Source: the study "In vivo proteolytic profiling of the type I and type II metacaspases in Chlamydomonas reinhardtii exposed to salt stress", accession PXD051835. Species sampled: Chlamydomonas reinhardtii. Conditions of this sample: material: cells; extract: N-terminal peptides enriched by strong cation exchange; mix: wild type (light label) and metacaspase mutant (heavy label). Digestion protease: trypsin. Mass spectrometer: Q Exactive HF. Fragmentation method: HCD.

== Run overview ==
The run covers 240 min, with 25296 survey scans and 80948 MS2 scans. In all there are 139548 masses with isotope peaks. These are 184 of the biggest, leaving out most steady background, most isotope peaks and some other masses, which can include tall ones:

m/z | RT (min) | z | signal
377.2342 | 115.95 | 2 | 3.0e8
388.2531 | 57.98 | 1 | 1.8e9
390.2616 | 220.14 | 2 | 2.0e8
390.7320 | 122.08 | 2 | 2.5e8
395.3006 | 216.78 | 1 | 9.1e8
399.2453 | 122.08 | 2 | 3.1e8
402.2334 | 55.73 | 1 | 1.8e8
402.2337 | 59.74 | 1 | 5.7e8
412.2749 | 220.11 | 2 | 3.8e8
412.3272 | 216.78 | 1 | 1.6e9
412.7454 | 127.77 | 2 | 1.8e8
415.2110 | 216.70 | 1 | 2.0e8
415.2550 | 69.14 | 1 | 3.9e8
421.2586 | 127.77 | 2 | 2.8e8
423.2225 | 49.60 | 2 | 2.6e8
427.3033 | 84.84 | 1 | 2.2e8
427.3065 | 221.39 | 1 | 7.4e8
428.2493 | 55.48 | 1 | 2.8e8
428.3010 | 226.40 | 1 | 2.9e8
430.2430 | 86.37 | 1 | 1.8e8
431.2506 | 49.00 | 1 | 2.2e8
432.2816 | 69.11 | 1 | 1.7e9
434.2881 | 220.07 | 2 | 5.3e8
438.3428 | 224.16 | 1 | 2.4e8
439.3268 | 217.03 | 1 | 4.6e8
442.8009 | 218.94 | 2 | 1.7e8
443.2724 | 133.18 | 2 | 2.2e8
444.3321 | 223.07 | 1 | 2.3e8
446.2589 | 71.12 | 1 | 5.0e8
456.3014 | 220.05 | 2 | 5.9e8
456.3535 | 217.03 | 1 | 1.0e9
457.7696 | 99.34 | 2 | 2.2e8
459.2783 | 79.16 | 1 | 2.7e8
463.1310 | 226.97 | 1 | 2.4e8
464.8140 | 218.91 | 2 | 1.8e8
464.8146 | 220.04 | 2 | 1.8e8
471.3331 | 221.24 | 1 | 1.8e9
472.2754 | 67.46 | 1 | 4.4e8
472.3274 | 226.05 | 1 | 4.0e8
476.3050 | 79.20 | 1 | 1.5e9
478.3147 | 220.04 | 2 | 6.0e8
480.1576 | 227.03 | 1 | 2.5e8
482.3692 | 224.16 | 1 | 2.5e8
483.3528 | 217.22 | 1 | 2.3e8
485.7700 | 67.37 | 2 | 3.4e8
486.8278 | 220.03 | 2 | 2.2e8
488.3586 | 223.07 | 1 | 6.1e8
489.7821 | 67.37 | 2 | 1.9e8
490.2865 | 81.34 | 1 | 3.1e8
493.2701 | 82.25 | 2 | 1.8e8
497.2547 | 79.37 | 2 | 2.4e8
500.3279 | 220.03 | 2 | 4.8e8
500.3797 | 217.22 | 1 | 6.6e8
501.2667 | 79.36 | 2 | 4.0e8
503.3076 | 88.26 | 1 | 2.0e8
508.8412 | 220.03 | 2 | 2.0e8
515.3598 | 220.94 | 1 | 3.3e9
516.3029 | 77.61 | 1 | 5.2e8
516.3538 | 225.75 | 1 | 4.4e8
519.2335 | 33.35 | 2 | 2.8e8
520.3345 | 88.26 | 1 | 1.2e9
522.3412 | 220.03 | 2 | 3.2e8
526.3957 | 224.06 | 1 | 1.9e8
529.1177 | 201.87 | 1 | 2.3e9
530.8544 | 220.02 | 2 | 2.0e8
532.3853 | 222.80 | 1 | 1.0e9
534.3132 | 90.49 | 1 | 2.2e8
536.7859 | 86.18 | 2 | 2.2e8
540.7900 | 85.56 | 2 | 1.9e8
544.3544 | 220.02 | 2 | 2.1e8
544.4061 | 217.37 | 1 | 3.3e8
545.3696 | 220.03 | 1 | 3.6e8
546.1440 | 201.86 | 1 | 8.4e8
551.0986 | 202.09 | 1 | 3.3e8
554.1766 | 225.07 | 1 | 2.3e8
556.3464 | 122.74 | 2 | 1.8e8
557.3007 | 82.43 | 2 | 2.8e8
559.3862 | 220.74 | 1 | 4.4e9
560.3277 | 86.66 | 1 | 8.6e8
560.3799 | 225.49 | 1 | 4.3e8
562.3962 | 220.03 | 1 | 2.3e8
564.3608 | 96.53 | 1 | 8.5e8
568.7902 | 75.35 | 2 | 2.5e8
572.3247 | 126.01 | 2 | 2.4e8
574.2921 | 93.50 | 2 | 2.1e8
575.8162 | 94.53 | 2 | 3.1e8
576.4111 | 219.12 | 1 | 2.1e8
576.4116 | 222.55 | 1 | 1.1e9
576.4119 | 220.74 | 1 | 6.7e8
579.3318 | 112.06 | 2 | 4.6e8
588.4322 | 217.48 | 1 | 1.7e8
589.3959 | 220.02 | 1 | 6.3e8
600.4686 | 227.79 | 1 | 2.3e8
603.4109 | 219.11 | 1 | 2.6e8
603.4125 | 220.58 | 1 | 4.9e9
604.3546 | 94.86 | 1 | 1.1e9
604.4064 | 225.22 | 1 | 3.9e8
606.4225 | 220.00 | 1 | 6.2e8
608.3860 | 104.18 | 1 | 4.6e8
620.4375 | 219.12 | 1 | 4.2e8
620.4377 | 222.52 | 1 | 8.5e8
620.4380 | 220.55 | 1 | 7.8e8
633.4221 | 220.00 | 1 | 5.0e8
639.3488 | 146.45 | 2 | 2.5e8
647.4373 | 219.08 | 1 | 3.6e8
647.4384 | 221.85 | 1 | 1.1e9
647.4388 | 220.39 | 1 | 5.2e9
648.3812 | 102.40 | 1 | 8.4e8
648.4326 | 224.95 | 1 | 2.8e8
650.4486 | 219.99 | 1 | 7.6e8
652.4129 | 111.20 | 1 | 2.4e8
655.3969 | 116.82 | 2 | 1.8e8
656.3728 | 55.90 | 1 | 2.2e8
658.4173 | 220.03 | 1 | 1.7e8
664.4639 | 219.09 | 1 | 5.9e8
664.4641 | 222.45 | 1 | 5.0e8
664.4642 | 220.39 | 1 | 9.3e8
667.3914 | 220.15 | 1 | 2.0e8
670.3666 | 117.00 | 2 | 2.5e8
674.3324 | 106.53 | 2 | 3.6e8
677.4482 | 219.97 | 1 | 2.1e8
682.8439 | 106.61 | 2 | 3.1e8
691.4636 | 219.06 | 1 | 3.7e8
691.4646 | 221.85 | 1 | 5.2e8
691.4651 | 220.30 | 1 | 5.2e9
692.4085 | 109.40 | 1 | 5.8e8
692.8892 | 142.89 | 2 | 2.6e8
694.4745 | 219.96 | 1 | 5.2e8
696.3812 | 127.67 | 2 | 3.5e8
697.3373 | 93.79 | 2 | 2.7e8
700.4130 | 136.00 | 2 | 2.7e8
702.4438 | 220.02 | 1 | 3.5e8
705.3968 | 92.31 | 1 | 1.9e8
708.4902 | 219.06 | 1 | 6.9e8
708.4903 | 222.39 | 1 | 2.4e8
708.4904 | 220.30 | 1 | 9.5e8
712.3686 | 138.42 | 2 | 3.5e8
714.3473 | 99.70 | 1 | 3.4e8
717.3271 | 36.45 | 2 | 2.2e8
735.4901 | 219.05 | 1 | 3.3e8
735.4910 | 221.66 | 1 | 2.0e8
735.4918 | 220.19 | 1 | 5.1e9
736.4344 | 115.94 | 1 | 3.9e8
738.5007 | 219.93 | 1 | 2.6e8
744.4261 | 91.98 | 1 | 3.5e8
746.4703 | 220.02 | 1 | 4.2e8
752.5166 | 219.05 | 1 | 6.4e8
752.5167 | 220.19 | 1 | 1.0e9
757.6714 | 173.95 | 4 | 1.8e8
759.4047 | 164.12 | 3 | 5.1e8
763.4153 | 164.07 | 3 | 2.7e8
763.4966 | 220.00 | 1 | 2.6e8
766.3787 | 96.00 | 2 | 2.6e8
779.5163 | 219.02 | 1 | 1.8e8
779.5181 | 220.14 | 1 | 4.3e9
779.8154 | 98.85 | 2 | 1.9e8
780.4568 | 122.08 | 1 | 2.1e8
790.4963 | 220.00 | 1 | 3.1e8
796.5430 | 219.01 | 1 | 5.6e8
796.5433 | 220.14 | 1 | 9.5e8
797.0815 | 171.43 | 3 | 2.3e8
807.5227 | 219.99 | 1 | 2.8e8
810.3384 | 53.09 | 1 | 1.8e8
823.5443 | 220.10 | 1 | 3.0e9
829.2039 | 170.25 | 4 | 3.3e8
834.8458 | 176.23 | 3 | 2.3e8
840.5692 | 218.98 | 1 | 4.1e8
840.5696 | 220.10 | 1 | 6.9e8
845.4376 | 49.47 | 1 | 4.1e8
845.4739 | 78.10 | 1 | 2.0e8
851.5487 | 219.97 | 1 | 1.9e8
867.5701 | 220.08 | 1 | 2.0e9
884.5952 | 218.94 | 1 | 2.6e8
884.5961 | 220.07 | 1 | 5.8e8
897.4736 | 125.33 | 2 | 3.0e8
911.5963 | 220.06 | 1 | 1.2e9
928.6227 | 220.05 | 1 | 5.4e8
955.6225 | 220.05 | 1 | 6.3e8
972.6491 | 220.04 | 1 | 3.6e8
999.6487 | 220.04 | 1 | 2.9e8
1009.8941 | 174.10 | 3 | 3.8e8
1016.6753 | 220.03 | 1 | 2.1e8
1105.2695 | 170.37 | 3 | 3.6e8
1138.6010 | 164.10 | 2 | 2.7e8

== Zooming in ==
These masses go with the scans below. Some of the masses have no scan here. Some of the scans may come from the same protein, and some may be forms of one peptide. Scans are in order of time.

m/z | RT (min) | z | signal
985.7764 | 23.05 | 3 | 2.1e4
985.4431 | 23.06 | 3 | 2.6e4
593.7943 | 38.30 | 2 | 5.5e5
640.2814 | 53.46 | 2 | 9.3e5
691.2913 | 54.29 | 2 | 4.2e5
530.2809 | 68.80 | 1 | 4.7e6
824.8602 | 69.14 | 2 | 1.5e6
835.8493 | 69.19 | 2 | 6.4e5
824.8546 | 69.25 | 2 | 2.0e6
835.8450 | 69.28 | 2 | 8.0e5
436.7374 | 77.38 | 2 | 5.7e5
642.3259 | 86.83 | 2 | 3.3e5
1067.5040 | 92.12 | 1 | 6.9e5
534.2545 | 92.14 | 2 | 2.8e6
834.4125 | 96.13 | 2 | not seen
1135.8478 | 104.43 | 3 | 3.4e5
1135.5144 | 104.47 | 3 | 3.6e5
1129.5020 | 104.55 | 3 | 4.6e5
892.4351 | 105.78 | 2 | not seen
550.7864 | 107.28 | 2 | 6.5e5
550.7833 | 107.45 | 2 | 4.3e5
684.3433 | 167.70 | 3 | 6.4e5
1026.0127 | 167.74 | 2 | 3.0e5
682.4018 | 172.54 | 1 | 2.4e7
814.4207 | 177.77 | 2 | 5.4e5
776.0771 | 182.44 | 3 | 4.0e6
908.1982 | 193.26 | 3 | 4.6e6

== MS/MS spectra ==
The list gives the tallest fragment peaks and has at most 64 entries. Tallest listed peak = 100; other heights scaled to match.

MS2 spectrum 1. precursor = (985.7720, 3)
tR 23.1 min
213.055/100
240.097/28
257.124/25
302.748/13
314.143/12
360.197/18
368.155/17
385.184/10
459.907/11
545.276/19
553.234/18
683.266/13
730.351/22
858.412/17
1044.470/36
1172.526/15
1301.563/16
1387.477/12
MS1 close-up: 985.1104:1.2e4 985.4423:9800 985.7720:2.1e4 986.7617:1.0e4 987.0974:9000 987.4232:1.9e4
Matched peaks:
360.20 → y3 +GQR
545.28 → y5 +GQ
730.35 → y7 +GQ
858.41 → y8 +Q
1044.47 → y10 +GE
1172.53 → y11 +Q
1301.56 → y12 +E
257.12 → b2 +QQ
385.18 → b3 +Q
240.10 → b2-NH3
368.16 → b3-NH3
553.23 → b5-NH3
314.14 → internal QQG
Possible sequences: {"QQQQGQQQQEGQQQEQGEQGQGQGQR with an M+2 precursor": "very weak", "QQQQGQQ[Deamidated]QQEGQQQEQGEQGQGQGQR with an M+1 precursor": "very weak", "QQQQGQQQ[Deamidated]QEGQQQEQGEQGQGQGQR with an M+1 precursor": "very weak", "QQQQGQQQQ[Deamidated]EGQQQEQGEQGQGQGQR with an M+1 precursor": "very weak"}

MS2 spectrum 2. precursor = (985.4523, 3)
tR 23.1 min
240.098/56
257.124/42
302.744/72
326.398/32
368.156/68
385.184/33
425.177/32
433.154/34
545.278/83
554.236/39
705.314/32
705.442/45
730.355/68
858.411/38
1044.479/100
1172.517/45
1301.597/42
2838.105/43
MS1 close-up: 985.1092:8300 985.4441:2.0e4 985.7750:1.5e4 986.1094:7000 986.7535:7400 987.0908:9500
Matched peaks:
545.28 → y5
730.36 → y7 +GQ
858.41 → y8 +Q
1044.48 → y10 +GE
1172.52 → y11 +Q
1301.60 → y12 +E
257.12 → b2 +QQ
385.18 → b3 +Q
240.10 → b2-NH3
368.16 → b3-NH3
Possible sequences: {"QQQQGQQQQEGQQQEQGEQGQGQGQR with an M+1 precursor": "moderate"}

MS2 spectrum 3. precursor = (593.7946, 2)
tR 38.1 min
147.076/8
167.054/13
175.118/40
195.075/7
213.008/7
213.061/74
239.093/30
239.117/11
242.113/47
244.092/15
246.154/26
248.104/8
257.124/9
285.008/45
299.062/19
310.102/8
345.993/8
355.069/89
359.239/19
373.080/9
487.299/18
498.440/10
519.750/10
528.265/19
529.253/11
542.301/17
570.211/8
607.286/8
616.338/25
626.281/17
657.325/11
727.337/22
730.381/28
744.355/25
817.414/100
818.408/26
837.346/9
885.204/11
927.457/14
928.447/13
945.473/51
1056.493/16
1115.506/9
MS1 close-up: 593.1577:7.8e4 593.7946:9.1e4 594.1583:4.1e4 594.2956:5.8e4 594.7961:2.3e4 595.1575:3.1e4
Matched peaks:
175.12 → y1 +R
246.15 → y2 +A
359.24 → y3 +L
487.30 → y4 +Q
616.34 → y5 +E
730.38 → y6 +N
817.41 → y7 +S
945.47 → y8 +Q
242.11 → b2 +[Acetyl]-AQ
927.46 → y8-H2O
928.45 → y8-NH3
1056.49 → y9-NH3
528.27 → y9-H2O²⁺
244.09 → internal NE
257.12 → internal QQ
Possible sequences: {"[Acetyl]-AQQSNEQLAR": "very strong"}

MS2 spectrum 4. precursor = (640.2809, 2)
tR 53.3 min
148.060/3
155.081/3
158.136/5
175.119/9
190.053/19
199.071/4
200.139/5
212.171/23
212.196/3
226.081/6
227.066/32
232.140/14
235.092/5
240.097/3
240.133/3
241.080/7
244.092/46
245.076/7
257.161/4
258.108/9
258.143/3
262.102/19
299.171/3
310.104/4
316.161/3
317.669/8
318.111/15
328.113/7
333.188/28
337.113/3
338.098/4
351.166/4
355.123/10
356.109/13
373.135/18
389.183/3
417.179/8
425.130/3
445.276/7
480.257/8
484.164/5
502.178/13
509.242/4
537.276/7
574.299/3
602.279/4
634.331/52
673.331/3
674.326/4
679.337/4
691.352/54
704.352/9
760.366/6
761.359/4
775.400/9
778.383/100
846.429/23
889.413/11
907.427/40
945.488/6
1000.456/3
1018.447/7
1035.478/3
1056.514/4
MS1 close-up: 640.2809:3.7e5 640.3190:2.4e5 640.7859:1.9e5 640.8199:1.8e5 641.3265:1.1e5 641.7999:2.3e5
Matched peaks:
175.12 → y1 +R
232.14 → y2 +G
333.19 → y3 +T
480.26 → y4 +F
537.28 → y5 +G
634.33 → y6 +P
317.67 → y6²⁺
691.35 → y7 +G
778.38 → y8 +S
907.43 → y9 +E
1035.48 → y10 +Q
245.08 → b2 +[Acetyl]-SD
373.14 → b3 +Q
502.18 → b4 +E
316.16 → y3-NH3
674.33 → y7-NH3
760.37 → y8-H2O
761.36 → y8-NH3
889.41 → y9-H2O
509.24 → y10-H2O²⁺
227.07 → b2-H2O
355.12 → b3-H2O
356.11 → b3-NH3
484.16 → b4-H2O
155.08 → internal GP
240.10 → internal QE-H2O
244.09 → internal DQ
258.11 → internal QE
Possible sequences: {"[Acetyl]-SDQESGPGFTGR": "very strong"}

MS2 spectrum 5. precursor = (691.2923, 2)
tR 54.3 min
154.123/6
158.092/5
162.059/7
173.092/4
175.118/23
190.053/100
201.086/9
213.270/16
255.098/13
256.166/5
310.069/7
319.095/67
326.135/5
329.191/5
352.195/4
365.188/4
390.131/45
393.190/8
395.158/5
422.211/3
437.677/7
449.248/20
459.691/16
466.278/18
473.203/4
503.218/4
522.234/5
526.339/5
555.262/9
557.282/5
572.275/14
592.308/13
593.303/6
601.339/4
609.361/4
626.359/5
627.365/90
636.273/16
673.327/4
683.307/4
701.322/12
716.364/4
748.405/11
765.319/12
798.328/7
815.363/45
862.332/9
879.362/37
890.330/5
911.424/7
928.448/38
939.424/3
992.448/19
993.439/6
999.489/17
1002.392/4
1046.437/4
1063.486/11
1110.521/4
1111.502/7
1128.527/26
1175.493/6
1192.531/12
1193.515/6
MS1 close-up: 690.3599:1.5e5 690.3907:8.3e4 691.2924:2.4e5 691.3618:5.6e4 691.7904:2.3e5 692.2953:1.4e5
Matched peaks:
175.12 → y1 +R
393.19 → y3 +AM[Oxidation]
522.23 → y4 +E
636.27 → y5 +N
765.32 → y6 +E
879.36 → y7 +N
992.45 → y8 +L
1063.49 → y9 +A
1192.53 → y10 +E
190.05 → b1 +[Acetyl]-M[Oxidation]
319.10 → b2 +E
390.13 → b3 +A
503.22 → b4 +L
158.09 → y1-NH3
329.19 → y3-CH4SO
572.28 → y5-CH4SO
701.32 → y6-CH4SO
815.36 → y7-CH4SO
862.33 → y7-NH3
928.45 → y8-CH4SO
999.49 → y9-CH4SO
1128.53 → y10-CH4SO
1175.49 → y10-NH3
255.10 → b2-CH4SO
326.14 → b3-CH4SO
162.06 → a1
173.09 → internal EA-CO
201.09 → internal EA
Possible sequences: {"[Acetyl]-M[Oxidation]EALNENEAM[Oxidation]R": "very strong"}

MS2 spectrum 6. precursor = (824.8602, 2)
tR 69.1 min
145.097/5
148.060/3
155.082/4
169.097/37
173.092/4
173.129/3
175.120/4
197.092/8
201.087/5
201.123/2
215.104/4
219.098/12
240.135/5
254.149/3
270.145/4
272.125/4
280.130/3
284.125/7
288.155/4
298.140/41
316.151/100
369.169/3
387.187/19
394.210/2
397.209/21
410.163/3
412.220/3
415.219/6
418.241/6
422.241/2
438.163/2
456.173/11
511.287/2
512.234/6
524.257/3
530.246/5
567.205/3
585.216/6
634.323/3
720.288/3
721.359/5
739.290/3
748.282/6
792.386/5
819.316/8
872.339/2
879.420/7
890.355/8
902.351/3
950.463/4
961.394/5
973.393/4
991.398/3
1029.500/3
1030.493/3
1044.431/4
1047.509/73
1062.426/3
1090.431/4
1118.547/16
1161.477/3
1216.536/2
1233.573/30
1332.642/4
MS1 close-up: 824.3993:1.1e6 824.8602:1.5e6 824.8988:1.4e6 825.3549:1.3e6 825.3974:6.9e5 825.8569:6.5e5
Matched peaks:
148.06 → y1 +E
219.10 → y2 +A
316.15 → y3 +P
387.19 → y4 +A
173.09 → b2 +TA
270.15 → b3 +P
991.40 → b10
201.09 → y2-H2O
298.14 → y3-H2O
155.08 → b2-H2O
739.29 → b8-H2O
902.35 → b9-H2O
973.39 → b10-H2O
1044.43 → b11-H2O
145.10 → a2
240.14 → internal APA
272.13 → internal AAE
284.13 → internal PAD
456.17 → internal PADGD
585.22 → internal PADGDE
Possible sequences: {"TAPADGDEYAAAEAPAE": "strong"}

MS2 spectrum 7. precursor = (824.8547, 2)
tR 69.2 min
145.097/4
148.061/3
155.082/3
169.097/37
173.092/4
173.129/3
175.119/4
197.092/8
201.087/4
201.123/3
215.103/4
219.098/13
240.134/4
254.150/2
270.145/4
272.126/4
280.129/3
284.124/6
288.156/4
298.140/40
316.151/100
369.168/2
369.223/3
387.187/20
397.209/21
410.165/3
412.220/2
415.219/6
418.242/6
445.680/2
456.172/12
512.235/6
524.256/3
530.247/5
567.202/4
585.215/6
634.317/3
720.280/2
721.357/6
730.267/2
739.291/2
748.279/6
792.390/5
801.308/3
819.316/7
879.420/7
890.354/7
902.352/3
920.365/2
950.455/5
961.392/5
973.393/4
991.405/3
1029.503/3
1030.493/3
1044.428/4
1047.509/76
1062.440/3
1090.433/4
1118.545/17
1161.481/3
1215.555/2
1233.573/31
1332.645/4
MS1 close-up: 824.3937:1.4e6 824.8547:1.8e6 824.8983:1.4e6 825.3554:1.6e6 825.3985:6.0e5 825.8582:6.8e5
The same precursor as scan 6 and at about the same time. Shared peaks include that scan's b2, b3, b10, y1, y2, y3 and y4.
Matched peaks:
148.06 → y1 +E
219.10 → y2 +A
316.15 → y3 +P
387.19 → y4 +A
173.09 → b2 +TA
270.15 → b3 +P
920.37 → b9
991.41 → b10 +A
1062.44 → b11 +A
201.09 → y2-H2O
298.14 → y3-H2O
155.08 → b2-H2O
739.29 → b8-H2O
902.35 → b9-H2O
973.39 → b10-H2O
1044.43 → b11-H2O
145.10 → a2
240.13 → internal APA
272.13 → internal AAE
284.12 → internal PAD
456.17 → internal PADGD
585.22 → internal PADGDE
Possible sequences: {"TAPADGDEYAAAEAPAE": "very strong"}

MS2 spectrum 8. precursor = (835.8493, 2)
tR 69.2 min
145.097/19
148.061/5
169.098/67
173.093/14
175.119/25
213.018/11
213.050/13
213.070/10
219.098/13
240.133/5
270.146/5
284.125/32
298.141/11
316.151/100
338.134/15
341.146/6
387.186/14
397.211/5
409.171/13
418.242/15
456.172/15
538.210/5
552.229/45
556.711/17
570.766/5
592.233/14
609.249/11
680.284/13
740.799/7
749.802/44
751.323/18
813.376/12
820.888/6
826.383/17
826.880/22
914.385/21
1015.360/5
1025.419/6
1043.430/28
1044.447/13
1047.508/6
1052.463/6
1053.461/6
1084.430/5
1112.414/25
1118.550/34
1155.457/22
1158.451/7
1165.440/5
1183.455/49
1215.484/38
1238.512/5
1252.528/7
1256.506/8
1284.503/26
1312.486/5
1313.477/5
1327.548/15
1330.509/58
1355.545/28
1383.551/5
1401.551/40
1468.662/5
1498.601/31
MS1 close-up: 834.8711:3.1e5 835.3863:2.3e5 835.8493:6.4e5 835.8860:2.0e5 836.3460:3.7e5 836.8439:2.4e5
Compared with scan 6, this peptide measures about 21.98 Da heavier. Recurring here: that scan's b2, b3, y1, y2, y3 and y4.
Matched peaks:
148.06 → y1 +E
219.10 → y2 +A
316.15 → y3 +P
387.19 → y4 +A
538.21 → y5 +E[Cation:Na]
609.25 → y6 +A
680.28 → y7 +A
751.32 → y8 +A
914.39 → y9 +Y
1043.43 → y10 +E
1158.45 → y11 +D
1215.48 → y12 +G
1330.51 → y13 +D
1401.55 → y14 +A
1498.60 → y15 +P
173.09 → b2 +TA
270.15 → b3 +P
1284.50 → b13
1355.55 → b14 +A
298.14 → y3-H2O
1025.42 → y10-H2O
1312.49 → y13-H2O
1383.55 → y14-H2O
145.10 → a2
1256.51 → a13
1327.55 → a14
169.10 → internal AP
240.13 → internal APA
284.13 → internal PAD
341.15 → internal PADG
456.17 → internal PADGD
Possible sequences: {"TAPADGDEYAAAEAPAE and a sodium ion in place of a proton (+21.982 Da), position not fixed by the fragments": "strong"}

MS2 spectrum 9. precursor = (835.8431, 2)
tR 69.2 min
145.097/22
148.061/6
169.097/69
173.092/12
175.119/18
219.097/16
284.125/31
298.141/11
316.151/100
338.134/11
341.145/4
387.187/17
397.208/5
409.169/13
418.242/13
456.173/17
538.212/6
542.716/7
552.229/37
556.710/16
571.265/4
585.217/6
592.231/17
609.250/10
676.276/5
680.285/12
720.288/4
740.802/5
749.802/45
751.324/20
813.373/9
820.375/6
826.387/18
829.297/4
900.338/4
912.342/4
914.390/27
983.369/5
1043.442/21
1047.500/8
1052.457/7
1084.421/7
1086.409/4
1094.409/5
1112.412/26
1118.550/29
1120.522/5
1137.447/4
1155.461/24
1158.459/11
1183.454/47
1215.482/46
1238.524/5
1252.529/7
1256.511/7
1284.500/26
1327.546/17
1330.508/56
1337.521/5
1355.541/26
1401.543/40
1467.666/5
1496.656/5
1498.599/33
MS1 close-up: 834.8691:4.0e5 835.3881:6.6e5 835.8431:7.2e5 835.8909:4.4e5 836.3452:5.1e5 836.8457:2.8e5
The same precursor as scan 8 and at about the same time. Recurring here: that scan's y7, y8, y9, y11, y12, y13, y14 and y15.
Matched peaks:
148.06 → y1 +E
219.10 → y2 +A
316.15 → y3 +P
387.19 → y4 +A
538.21 → y5 +E[Cation:Na]
609.25 → y6 +A
680.29 → y7 +A
751.32 → y8 +A
914.39 → y9 +Y
1158.46 → y11 +DE
1215.48 → y12 +G
1330.51 → y13 +D
1401.54 → y14 +A
1498.60 → y15 +P
173.09 → b2 +TA
1284.50 → b13
1355.54 → b14 +A
298.14 → y3-H2O
1337.52 → b14-H2O
145.10 → a2
1256.51 → a13
1327.55 → a14
169.10 → internal AP
284.13 → internal PAD
341.15 → internal PADG
456.17 → internal PADGD
585.22 → internal PADGDE
Possible sequences: {"TAPADGDEYAAAEAPAE with a sodium ion in place of a proton (+21.982 Da) (unlocalised)": "strong"}

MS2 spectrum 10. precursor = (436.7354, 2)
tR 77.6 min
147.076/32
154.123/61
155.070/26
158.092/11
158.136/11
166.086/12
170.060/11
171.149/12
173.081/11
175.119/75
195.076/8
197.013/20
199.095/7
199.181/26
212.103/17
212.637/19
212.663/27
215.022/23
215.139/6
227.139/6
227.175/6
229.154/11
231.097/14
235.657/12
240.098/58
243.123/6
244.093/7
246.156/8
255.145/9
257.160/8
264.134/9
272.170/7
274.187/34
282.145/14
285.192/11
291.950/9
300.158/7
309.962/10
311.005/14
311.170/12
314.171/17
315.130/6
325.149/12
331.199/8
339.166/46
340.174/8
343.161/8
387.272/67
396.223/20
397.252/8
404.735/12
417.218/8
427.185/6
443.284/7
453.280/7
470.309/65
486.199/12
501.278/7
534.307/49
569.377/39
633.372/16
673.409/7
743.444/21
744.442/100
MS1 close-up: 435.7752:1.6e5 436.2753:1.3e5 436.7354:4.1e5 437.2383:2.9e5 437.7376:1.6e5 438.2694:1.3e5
Matched peaks:
175.12 → y1 +R
274.19 → y2 +V
387.27 → y3 +L
534.31 → y4 +M[Oxidation]
633.37 → y5 +V
240.10 → b2 +[Gln->pyro-Glu]-QQ
339.17 → b3 +V
486.20 → b4 +M[Oxidation]
158.09 → y1-NH3
257.16 → y2-NH3
470.31 → y4-CH4SO
569.38 → y5-CH4SO
212.10 → a2
311.17 → a3
404.74 → precursor-CH4SO²⁺
Possible sequences: {"[Gln->pyro-Glu]-QQVM[Oxidation]LVR": "very strong"}

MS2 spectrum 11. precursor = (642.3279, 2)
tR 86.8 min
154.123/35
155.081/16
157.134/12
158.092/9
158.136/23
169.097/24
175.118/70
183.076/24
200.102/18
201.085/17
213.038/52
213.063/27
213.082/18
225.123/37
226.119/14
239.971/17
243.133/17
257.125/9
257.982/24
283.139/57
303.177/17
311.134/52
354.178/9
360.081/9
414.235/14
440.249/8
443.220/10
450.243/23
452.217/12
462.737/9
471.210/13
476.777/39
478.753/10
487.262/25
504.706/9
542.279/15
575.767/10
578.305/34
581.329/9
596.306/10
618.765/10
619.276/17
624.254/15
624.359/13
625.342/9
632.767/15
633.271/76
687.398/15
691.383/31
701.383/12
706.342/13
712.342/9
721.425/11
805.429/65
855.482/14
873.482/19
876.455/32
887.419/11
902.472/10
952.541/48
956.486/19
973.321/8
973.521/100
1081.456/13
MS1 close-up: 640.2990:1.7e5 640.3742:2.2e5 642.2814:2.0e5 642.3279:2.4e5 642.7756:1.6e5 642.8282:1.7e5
Matched peaks:
175.12 → y1 +R
303.18 → y2 +Q
450.24 → y3 +F
578.31 → y4 +Q
691.38 → y5 +L
805.43 → y6 +N
876.46 → y7 +A
973.52 → y8 +P
487.26 → y8²⁺
183.08 → b2 +[Gln->pyro-Glu]-QA
311.13 → b3 +Q
706.34 → b7
158.09 → y1-NH3
956.49 → y8-NH3
478.75 → y8-NH3²⁺
155.08 → a2
283.14 → a3
169.10 → internal PA
200.10 → internal AQ
226.12 → internal QP
Possible sequences: {"[Gln->pyro-Glu]-QAQPANLQFQR": "very strong"}

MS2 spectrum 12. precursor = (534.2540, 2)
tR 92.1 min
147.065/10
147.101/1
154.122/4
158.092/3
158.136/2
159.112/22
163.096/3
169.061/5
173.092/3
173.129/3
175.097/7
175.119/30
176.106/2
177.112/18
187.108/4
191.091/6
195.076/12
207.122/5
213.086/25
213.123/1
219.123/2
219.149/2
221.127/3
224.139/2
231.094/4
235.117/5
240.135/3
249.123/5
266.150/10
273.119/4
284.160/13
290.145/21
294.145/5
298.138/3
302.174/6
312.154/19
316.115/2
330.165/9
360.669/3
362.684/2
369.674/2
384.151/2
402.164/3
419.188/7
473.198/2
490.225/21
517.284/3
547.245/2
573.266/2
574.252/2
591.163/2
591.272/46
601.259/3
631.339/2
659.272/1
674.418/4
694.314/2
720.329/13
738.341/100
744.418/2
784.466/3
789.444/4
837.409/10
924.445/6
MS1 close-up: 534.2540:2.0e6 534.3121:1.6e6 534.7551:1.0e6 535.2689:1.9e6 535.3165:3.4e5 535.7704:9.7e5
Matched peaks:
175.12 → y1 +R
290.15 → y2 +D
419.19 → y3 +E
490.23 → y4 +A
591.27 → y5 +T
738.34 → y6 +F
369.67 → y6²⁺
837.41 → y7 +V
924.45 → y8 +S
231.09 → b2 +[Acetyl]-TS
330.17 → b3 +V
158.09 → y1-NH3
273.12 → y2-NH3
402.16 → y3-NH3
473.20 → y4-NH3
573.27 → y5-H2O
720.33 → y6-H2O
360.67 → y6-H2O²⁺
213.09 → b2-H2O
312.15 → b3-H2O
302.17 → a3
159.11 → internal SV-CO
173.09 → internal TA
187.11 → internal SV
221.13 → internal FT-CO
249.12 → internal FT
316.12 → internal AED
Possible sequences: {"[Acetyl]-TSVFTAEDR": "very strong"}

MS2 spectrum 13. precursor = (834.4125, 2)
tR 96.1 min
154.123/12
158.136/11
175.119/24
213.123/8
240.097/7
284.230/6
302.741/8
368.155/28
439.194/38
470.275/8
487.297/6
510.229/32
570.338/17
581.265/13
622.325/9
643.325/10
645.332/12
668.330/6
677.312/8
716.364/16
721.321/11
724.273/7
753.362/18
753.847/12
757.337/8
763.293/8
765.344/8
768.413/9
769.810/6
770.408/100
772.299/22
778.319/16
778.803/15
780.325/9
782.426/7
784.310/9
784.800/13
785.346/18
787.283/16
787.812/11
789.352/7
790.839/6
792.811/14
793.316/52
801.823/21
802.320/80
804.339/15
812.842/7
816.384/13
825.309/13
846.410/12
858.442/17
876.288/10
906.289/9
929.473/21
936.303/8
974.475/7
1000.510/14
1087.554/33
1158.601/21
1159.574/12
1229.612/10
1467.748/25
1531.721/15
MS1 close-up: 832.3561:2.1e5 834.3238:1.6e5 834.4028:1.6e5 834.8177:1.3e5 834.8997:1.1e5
Matched peaks:
175.12 → y1 +R
645.33 → y6
716.36 → y7 +A
858.44 → y9 +AA
929.47 → y10 +A
1000.51 → y11 +A
1087.55 → y12 +S
1158.60 → y13 +A
1229.61 → y14 +A
240.10 → b2 +[Gln->pyro-Glu]-QQ
368.16 → b3 +Q
439.19 → b4 +A
510.23 → b5 +A
581.27 → b6 +A
721.32 → b8-H2O
Possible sequences: {"[Gln->pyro-Glu]-QQQAAASAAAAAAEAQAR": "very strong"}

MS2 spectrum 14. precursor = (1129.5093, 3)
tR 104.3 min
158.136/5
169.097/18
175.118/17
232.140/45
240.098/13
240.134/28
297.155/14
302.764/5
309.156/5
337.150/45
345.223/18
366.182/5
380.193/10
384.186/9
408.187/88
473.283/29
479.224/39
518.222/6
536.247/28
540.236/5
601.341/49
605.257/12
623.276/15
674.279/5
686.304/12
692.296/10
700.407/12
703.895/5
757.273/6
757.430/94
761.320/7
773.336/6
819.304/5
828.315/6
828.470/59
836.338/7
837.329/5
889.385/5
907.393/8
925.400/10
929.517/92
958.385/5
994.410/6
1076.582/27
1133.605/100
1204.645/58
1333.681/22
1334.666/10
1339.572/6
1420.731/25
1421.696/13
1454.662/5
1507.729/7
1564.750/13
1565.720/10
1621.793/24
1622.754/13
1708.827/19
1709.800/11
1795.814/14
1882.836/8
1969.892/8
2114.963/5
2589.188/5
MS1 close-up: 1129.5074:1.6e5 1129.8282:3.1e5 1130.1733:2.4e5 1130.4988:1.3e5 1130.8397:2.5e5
Matched peaks:
175.12 → y1 +R
232.14 → y2 +G
345.22 → y3 +L
473.28 → y4 +Q
601.34 → y5 +Q
700.41 → y6 +V
757.43 → y7 +G
828.47 → y8 +A
929.52 → y9 +T
1076.58 → y10 +F
1133.61 → y11 +G
1204.65 → y12 +A
1333.68 → y13 +E
1420.73 → y14 +S
1507.73 → y15 +S
1564.75 → y16 +G
1621.79 → y17 +G
1708.83 → y18 +S
1969.89 → y21 +SSS
1454.66 → y33²⁺
240.10 → b2 +[Gln->pyro-Glu]-QQ
337.15 → b3 +P
408.19 → b4 +A
479.22 → b5 +A
536.25 → b6 +G
623.28 → b7 +S
925.40 → b11
692.30 → b8-H2O
837.33 → b10-NH3
907.39 → b11-H2O
994.41 → b12-H2O
309.16 → a3
380.19 → a4
169.10 → internal PA
240.13 → internal PAA
297.16 → internal QPA
384.19 → internal PAAGS
Possible sequences: {"[Gln->pyro-Glu]-QQPAAGSSSGASSSSGSSSSSGGSSEAGFTAGVQQLGR": "very strong"}

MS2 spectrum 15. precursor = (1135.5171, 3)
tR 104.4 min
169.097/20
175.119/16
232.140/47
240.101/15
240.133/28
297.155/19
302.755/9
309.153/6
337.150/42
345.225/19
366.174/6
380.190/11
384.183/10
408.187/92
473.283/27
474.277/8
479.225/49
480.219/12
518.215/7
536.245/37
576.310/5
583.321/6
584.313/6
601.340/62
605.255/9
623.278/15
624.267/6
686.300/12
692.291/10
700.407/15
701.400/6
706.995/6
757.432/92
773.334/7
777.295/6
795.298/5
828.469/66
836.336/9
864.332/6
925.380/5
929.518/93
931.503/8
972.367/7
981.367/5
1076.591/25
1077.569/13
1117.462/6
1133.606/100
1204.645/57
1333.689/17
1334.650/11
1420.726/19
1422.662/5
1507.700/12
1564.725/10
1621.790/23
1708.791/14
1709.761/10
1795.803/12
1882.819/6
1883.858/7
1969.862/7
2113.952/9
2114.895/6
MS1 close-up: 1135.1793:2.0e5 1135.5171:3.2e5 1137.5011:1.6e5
Matched peaks:
175.12 → y1 +R
232.14 → y2 +G
345.23 → y3 +L
473.28 → y4 +Q
601.34 → y5 +Q
700.41 → y6 +V
757.43 → y7 +G
828.47 → y8 +A
929.52 → y9 +T
1076.59 → y10 +F
1133.61 → y11 +G
1204.65 → y12 +A
1333.69 → y13 +E
1420.73 → y14 +S
1621.79 → y17 +GGS
584.31 → y5-NH3
240.10 → b2-NH3
337.15 → b3-NH3
408.19 → b4-NH3
479.23 → b5-NH3
536.25 → b6-NH3
623.28 → b7-NH3
169.10 → internal PA
240.13 → internal PAA
297.16 → internal QPA
Possible sequences: {"QQPAAGSSSGASSSSGSSSSSGGSSEAGFTAGVQQLGR with an M+1 precursor": "strong"}

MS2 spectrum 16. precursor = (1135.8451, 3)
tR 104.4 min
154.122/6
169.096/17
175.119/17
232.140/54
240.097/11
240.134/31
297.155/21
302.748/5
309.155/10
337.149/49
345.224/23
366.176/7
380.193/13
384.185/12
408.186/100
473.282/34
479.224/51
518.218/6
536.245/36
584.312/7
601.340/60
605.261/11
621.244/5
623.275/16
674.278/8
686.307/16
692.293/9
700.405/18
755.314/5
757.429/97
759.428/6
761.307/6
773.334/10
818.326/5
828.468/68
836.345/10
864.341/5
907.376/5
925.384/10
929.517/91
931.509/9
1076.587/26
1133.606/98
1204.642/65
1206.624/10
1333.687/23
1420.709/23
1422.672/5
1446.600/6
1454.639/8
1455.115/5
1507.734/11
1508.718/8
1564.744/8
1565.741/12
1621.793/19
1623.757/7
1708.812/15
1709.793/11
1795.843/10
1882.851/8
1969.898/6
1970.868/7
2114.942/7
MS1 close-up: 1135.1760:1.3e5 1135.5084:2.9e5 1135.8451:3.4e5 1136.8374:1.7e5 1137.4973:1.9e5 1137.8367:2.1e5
Matched peaks:
175.12 → y1 +R
232.14 → y2 +G
345.22 → y3 +L
473.28 → y4 +Q
601.34 → y5 +Q
700.41 → y6 +V
757.43 → y7 +G
828.47 → y8 +A
929.52 → y9 +T
1076.59 → y10 +F
1133.61 → y11 +G
1204.64 → y12 +A
1333.69 → y13 +E
1420.71 → y14 +S
1507.73 → y15 +S
1564.74 → y16 +G
1621.79 → y17 +G
1708.81 → y18 +S
1795.84 → y19 +S
1969.90 → y21 +SS
1454.64 → y33²⁺
584.31 → y5-NH3
240.10 → b2-NH3
337.15 → b3-NH3
408.19 → b4-NH3
479.22 → b5-NH3
536.25 → b6-NH3
623.28 → b7-NH3
925.38 → b11-NH3
169.10 → internal PA
240.13 → internal PAA
297.16 → internal QPA
384.19 → internal PAAGS
1565.74 → y16 isotope
Possible sequences: {"QQPAAGSSSGASSSSGSSSSSGGSSEAGFTAGVQQLGR with an M+2 precursor": "very strong"}

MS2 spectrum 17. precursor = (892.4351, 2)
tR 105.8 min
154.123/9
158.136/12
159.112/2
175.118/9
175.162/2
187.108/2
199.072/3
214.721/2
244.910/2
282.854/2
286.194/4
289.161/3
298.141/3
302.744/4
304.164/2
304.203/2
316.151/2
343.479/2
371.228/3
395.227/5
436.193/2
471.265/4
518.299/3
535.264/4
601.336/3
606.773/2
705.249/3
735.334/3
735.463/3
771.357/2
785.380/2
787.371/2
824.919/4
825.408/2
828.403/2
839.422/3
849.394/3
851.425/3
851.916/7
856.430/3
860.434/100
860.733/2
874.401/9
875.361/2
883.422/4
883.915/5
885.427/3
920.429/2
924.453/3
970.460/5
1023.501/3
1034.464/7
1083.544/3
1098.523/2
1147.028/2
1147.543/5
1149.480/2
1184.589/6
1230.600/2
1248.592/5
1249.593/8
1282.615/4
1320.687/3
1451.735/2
Matched peaks:
175.12 → y1 +R
289.16 → y2 +N
436.19 → y3 +M[Oxidation]
535.26 → y4 +V
735.33 → y6 +AE
849.39 → y7 +N
920.43 → y8 +A
1034.46 → y9 +N
1147.54 → y10 +L
1248.59 → y11 +T
825.41 → y15²⁺
471.27 → y4-CH4SO
970.46 → y9-CH4SO
1083.54 → y10-CH4SO
1184.59 → y11-CH4SO
1230.60 → y11-H2O
1249.59 → y11 isotope
Possible sequences: {"MSSVKTLNANAEVM[Oxidation]NR with an M+3 precursor": "strong"}

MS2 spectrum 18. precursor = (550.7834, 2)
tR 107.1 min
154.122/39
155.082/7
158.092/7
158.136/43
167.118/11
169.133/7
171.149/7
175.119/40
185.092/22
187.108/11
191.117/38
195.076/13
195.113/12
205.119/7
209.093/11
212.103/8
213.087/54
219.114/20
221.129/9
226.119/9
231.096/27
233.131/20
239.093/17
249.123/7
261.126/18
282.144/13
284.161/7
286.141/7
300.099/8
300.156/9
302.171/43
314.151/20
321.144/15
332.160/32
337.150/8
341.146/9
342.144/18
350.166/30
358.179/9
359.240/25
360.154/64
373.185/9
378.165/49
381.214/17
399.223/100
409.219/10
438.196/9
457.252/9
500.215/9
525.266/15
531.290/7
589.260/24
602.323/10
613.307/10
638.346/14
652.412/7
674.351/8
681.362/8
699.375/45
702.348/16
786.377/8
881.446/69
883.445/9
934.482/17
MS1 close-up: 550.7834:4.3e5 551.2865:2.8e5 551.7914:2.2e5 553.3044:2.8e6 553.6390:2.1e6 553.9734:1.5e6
Matched peaks:
205.12 → y2 +SV
302.17 → y3 +P
399.22 → y4 +P
261.13 → b2 +M[Oxidation]L
332.16 → b3 +A
589.26 → b6 +EGA
702.35 → b7 +L
187.11 → y2-H2O
284.16 → y3-H2O
381.21 → y4-H2O
314.15 → b3-H2O
500.22 → b5-H2O
525.27 → b6-CH4SO
638.35 → b7-CH4SO
233.13 → a2
674.35 → a7
282.14 → internal PPS
Possible sequences: {"M[Oxidation]LAEGALPPSV": "strong"}

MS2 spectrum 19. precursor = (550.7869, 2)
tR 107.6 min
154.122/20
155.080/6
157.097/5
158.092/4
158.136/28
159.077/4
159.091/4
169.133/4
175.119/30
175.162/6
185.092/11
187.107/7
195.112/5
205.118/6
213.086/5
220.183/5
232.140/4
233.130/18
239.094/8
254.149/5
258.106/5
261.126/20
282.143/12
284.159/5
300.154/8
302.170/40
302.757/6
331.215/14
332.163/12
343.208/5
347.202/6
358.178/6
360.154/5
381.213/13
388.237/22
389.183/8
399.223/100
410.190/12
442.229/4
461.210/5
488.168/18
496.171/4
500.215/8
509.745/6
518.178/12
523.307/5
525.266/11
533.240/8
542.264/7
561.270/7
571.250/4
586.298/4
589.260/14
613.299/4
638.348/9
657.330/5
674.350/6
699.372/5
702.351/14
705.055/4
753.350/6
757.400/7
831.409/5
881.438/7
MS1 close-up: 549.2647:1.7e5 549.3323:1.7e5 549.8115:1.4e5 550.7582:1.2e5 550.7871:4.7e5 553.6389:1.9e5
Same precursor as scan 18. Shared peaks include scan 18's b2, b3, b6, b7, y2, y3 and y4.
Matched peaks:
205.12 → y2 +SV
302.17 → y3 +P
399.22 → y4 +P
261.13 → b2 +M[Oxidation]L
332.16 → b3 +A
461.21 → b4 +E
589.26 → b6 +GA
702.35 → b7 +L
187.11 → y2-H2O
284.16 → y3-H2O
381.21 → y4-H2O
500.22 → b5-H2O
525.27 → b6-CH4SO
571.25 → b6-H2O
638.35 → b7-CH4SO
233.13 → a2
561.27 → a6
674.35 → a7
157.10 → internal PS-CO
185.09 → internal PS
195.11 → internal PP
258.11 → internal AEG
282.14 → internal PPS
Possible sequences: {"M[Oxidation]LAEGALPPSV": "strong"}

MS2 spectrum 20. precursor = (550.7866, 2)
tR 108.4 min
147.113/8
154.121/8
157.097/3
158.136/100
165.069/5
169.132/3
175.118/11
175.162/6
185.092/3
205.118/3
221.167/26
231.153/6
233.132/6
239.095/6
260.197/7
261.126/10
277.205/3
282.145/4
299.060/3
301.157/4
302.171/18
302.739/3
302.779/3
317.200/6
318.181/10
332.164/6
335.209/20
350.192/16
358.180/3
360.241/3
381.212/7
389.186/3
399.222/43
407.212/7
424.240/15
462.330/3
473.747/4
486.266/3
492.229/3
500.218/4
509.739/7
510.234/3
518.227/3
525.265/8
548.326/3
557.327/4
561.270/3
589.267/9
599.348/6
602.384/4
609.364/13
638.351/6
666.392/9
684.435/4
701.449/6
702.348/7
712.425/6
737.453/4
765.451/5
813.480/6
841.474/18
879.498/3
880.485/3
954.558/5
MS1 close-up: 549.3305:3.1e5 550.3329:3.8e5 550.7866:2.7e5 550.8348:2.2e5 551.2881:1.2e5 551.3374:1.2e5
Same precursor as scan 19. Shared peaks include scan 19's b2, b3, b6, b7, y2, y3 and y4.
Matched peaks:
205.12 → y2 +SV
302.17 → y3 +P
399.22 → y4 +P
261.13 → b2 +M[Oxidation]L
332.16 → b3 +A
518.23 → b5 +EG
589.27 → b6 +A
702.35 → b7 +L
381.21 → y4-H2O
500.22 → b5-H2O
525.27 → b6-CH4SO
638.35 → b7-CH4SO
233.13 → a2
561.27 → a6
282.15 → internal PPS
Possible sequences: {"M[Oxidation]LAEGALPPSV": "strong"}

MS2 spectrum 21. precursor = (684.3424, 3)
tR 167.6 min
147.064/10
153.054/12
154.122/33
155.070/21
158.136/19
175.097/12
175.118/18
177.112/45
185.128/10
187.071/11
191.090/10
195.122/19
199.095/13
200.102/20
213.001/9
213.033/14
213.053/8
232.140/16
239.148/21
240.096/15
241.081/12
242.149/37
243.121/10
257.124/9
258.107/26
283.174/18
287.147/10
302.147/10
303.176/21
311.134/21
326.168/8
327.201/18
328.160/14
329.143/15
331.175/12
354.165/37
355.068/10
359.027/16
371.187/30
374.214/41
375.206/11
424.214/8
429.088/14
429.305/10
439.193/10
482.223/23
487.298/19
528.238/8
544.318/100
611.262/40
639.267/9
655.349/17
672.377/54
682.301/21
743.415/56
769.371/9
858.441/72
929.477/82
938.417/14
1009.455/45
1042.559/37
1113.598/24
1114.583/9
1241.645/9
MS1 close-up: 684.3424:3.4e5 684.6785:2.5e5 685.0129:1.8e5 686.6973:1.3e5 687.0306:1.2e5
Matched peaks:
175.12 → y1 +R
232.14 → y2 +G
303.18 → y3 +A
374.21 → y4 +A
487.30 → y5 +L
544.32 → y6 +G
672.38 → y7 +Q
743.42 → y8 +A
858.44 → y9 +D
929.48 → y10 +A
1042.56 → y11 +L
1113.60 → y12 +A
1241.65 → y13 +Q
241.08 → b2 +[Gln->pyro-Glu]-QE
354.17 → b3 +L
482.22 → b4 +Q
611.26 → b5 +E
682.30 → b6 +A
938.42 → b8 +QQ
1009.46 → b9 +A
655.35 → y7-NH3
326.17 → a3
185.13 → internal AL
187.07 → internal AD
200.10 → internal AQ
240.10 → internal QE-H2O
242.15 → internal LQ
257.12 → internal QQ
258.11 → internal QE
311.13 → internal QEA-H2O
328.16 → internal AQQ
329.14 → internal QEA
Possible sequences: {"[Gln->pyro-Glu]-QELQEAQQALADAQGLAAGR": "very strong"}

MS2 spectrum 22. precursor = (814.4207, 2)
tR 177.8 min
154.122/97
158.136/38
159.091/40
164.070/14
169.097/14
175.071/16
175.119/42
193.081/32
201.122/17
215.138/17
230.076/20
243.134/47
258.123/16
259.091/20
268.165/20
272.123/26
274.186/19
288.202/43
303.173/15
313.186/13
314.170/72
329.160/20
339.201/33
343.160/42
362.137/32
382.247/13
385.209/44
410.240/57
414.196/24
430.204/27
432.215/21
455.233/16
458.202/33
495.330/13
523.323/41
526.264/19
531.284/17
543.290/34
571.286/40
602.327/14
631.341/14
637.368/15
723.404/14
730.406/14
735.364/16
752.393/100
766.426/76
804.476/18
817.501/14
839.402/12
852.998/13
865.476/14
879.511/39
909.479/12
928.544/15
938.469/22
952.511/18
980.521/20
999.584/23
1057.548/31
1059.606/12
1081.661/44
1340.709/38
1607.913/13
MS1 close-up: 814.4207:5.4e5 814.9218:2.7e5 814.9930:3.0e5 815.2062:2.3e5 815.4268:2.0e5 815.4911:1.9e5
Matched peaks:
193.08 → y2 +SS
1057.55 → y11
243.13 → b2 +IE
314.17 → b3 +A
385.21 → b4 +A
571.29 → b5 +W
909.48 → b9
980.52 → b10 +A
175.07 → y2-H2O
215.14 → a2
543.29 → a5
268.17 → internal PLG
272.12 → internal EAA
313.19 → internal LGAA
329.16 → internal AAW
339.20 → internal PLGA
343.16 → internal IND
410.24 → internal PLGAA
414.20 → internal AIND
458.20 → internal EAAW
523.32 → internal PLGAAI
159.09 → immonium W
Possible sequences: {"IEAAWPLGAAINDLSS": "strong"}

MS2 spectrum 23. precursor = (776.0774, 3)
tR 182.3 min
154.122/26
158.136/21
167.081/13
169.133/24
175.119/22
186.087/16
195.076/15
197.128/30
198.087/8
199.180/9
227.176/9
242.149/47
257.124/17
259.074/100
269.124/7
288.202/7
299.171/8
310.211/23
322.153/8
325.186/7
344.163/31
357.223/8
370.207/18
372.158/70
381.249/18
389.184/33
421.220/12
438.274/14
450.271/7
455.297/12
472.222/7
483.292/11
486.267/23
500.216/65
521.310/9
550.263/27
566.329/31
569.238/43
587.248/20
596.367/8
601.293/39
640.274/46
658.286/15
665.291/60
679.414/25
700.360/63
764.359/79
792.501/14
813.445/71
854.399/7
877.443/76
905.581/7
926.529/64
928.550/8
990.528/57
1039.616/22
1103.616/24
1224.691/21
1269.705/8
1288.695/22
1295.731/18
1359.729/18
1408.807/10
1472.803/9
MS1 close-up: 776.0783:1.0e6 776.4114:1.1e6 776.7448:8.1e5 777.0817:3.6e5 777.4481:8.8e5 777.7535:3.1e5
Matched peaks:
175.12 → y1 +R
322.15 → y2 +M[Oxidation]
421.22 → y3 +V
550.26 → y4 +E
665.29 → y5 +D
764.36 → y6 +V
877.44 → y7 +L
990.53 → y8 +L
1103.62 → y9 +L
1288.70 → y11 +GQ
1359.73 → y12 +A
1472.80 → y13 +L
259.07 → b2 +[Gln->pyro-Glu]-QM[Oxidation]
372.16 → b3 +L
500.22 → b4 +Q
587.25 → b5 +S
658.29 → b6 +A
854.40 → b8 +PV
357.22 → y3-CH4SO
486.27 → y4-CH4SO
601.29 → y5-CH4SO
700.36 → y6-CH4SO
813.45 → y7-CH4SO
926.53 → y8-CH4SO
1039.62 → y9-CH4SO
1224.69 → y11-CH4SO
1295.73 → y12-CH4SO
1408.81 → y13-CH4SO
195.08 → b2-CH4SO
569.24 → b5-H2O
640.27 → b6-H2O
344.16 → a3
472.22 → a4
169.13 → internal PV-CO
186.09 → internal GQ
197.13 → internal PV
199.18 → internal LL-CO
227.18 → internal LL
242.15 → internal LQ
257.12 → internal AGQ
299.17 → internal GQL
310.21 → internal PVL
370.21 → internal LAGQ
381.25 → internal APVL
389.18 → internal M[Oxidation]LQ
438.27 → internal PVLAG
566.33 → internal PVLAGQ
Possible sequences: {"[Gln->pyro-Glu]-QM[Oxidation]LQSAPVLAGQLLLVDEVM[Oxidation]R": "very strong"}

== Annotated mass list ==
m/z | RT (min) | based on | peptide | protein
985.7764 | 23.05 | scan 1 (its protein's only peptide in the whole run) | QQQQGQQQQEGQQQEQGEQGQGQGQR with an M+2 precursor (only a guess) | Phosphatidic acid phosphatase type 2/haloperoxidase domain-containing protein (A0A2K3DJK6), if the peptide is right (rests on one peptide)
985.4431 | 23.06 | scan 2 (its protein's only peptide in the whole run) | QQQQGQQQQEGQQQEQGEQGQGQGQR with an M+1 precursor (uncertain) | Phosphatidic acid phosphatase type 2/haloperoxidase domain-containing protein (A0A2K3DJK6), if the peptide is right (rests on one peptide)
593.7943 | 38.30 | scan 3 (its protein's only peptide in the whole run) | [Acetyl]-AQQSNEQLAR | VHS domain-containing protein (A0A2K3DU32) (rests on one peptide)
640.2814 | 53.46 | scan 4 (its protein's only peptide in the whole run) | [Acetyl]-SDQESGPGFTGR | Uncharacterized protein (A0A2K3CT69) (rests on one peptide)
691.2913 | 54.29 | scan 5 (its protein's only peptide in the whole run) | [Acetyl]-M[Oxidation]EALNENEAM[Oxidation]R | Fungal lipase-type domain-containing protein (A0A2K3CY29) (rests on one peptide)
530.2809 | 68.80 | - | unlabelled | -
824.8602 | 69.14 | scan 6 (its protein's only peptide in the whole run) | TAPADGDEYAAAEAPAE | CFAP77 (rests on one peptide)
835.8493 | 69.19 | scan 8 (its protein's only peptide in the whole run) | TAPADGDEYAAAEAPAE + a sodium ion in place of a proton (+21.982 Da) (site open) | CFAP77 (rests on one peptide)
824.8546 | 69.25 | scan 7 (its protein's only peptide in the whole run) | TAPADGDEYAAAEAPAE | CFAP77 (rests on one peptide)
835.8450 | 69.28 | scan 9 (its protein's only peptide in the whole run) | TAPADGDEYAAAEAPAE with a sodium ion in place of a proton (+21.982 Da) (unlocalised) | CFAP77 (rests on one peptide)
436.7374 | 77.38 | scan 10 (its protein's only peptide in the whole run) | [Gln->pyro-Glu]-QQVM[Oxidation]LVR | RRM domain-containing protein (A0A2K3E6B7) (rests on one peptide)
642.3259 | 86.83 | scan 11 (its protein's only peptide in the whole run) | [Gln->pyro-Glu]-QAQPANLQFQR | Uncharacterized protein (A0A2K3CWX0) (rests on one peptide)
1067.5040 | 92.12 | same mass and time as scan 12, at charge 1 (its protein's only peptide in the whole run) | [Acetyl]-TSVFTAEDR | MYND-type domain-containing protein (A0A2K3DPQ7) (rests on one peptide)
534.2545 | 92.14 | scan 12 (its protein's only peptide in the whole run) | [Acetyl]-TSVFTAEDR | MYND-type domain-containing protein (A0A2K3DPQ7) (rests on one peptide)
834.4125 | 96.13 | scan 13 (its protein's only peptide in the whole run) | [Gln->pyro-Glu]-QQQAAASAAAAAAEAQAR | phytol kinase (A0A2K3CQX7) (rests on one peptide)
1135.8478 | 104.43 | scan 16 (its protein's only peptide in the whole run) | QQPAAGSSSGASSSSGSSSSSGGSSEAGFTAGVQQLGR with an M+2 precursor | Uncharacterized protein (A0A2K3E286) (rests on one peptide)
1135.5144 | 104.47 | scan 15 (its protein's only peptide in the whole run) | QQPAAGSSSGASSSSGSSSSSGGSSEAGFTAGVQQLGR with an M+1 precursor | Uncharacterized protein (A0A2K3E286) (rests on one peptide)
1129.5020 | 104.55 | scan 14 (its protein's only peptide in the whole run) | [Gln->pyro-Glu]-QQPAAGSSSGASSSSGSSSSSGGSSEAGFTAGVQQLGR | Uncharacterized protein (A0A2K3E286) (rests on one peptide)
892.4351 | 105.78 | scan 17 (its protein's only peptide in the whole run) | MSSVKTLNANAEVM[Oxidation]NR with an M+3 precursor | Uncharacterized protein (A0A2K3DD34) (rests on one peptide)
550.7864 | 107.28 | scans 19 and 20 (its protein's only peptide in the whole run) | M[Oxidation]LAEGALPPSV | Methylenetetrahydrofolate reductase (NAD(P)H) (A0A2K3CVC3) (rests on one peptide)
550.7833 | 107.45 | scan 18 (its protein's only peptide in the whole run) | M[Oxidation]LAEGALPPSV | Methylenetetrahydrofolate reductase (NAD(P)H) (A0A2K3CVC3) (rests on one peptide)
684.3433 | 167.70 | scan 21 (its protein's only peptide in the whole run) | [Gln->pyro-Glu]-QELQEAQQALADAQGLAAGR | Kinesin motor domain-containing protein (A0A2K3D0X3) (rests on one peptide)
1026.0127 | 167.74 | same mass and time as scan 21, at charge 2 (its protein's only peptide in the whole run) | [Gln->pyro-Glu]-QELQEAQQALADAQGLAAGR | Kinesin motor domain-containing protein (A0A2K3D0X3) (rests on one peptide)
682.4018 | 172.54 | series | probably an ethoxylated polymer, in a series with steps of C2H4O | -
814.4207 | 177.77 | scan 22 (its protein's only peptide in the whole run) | IEAAWPLGAAINDLSS | Apyrase (A0A2K3DNI0) (rests on one peptide)
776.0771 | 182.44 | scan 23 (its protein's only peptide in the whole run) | [Gln->pyro-Glu]-QM[Oxidation]LQSAPVLAGQLLLVDEVM[Oxidation]R | Uncharacterized protein (A0A2K3DD34) (rests on one peptide)
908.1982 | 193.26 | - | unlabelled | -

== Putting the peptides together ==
- Scans 17 and 23: 2 peptides of Uncharacterized protein (CHLRE_09g397200v5, A0A2K3DD34). These scans cover residues 1-16 and 519-539 of its 547 residues.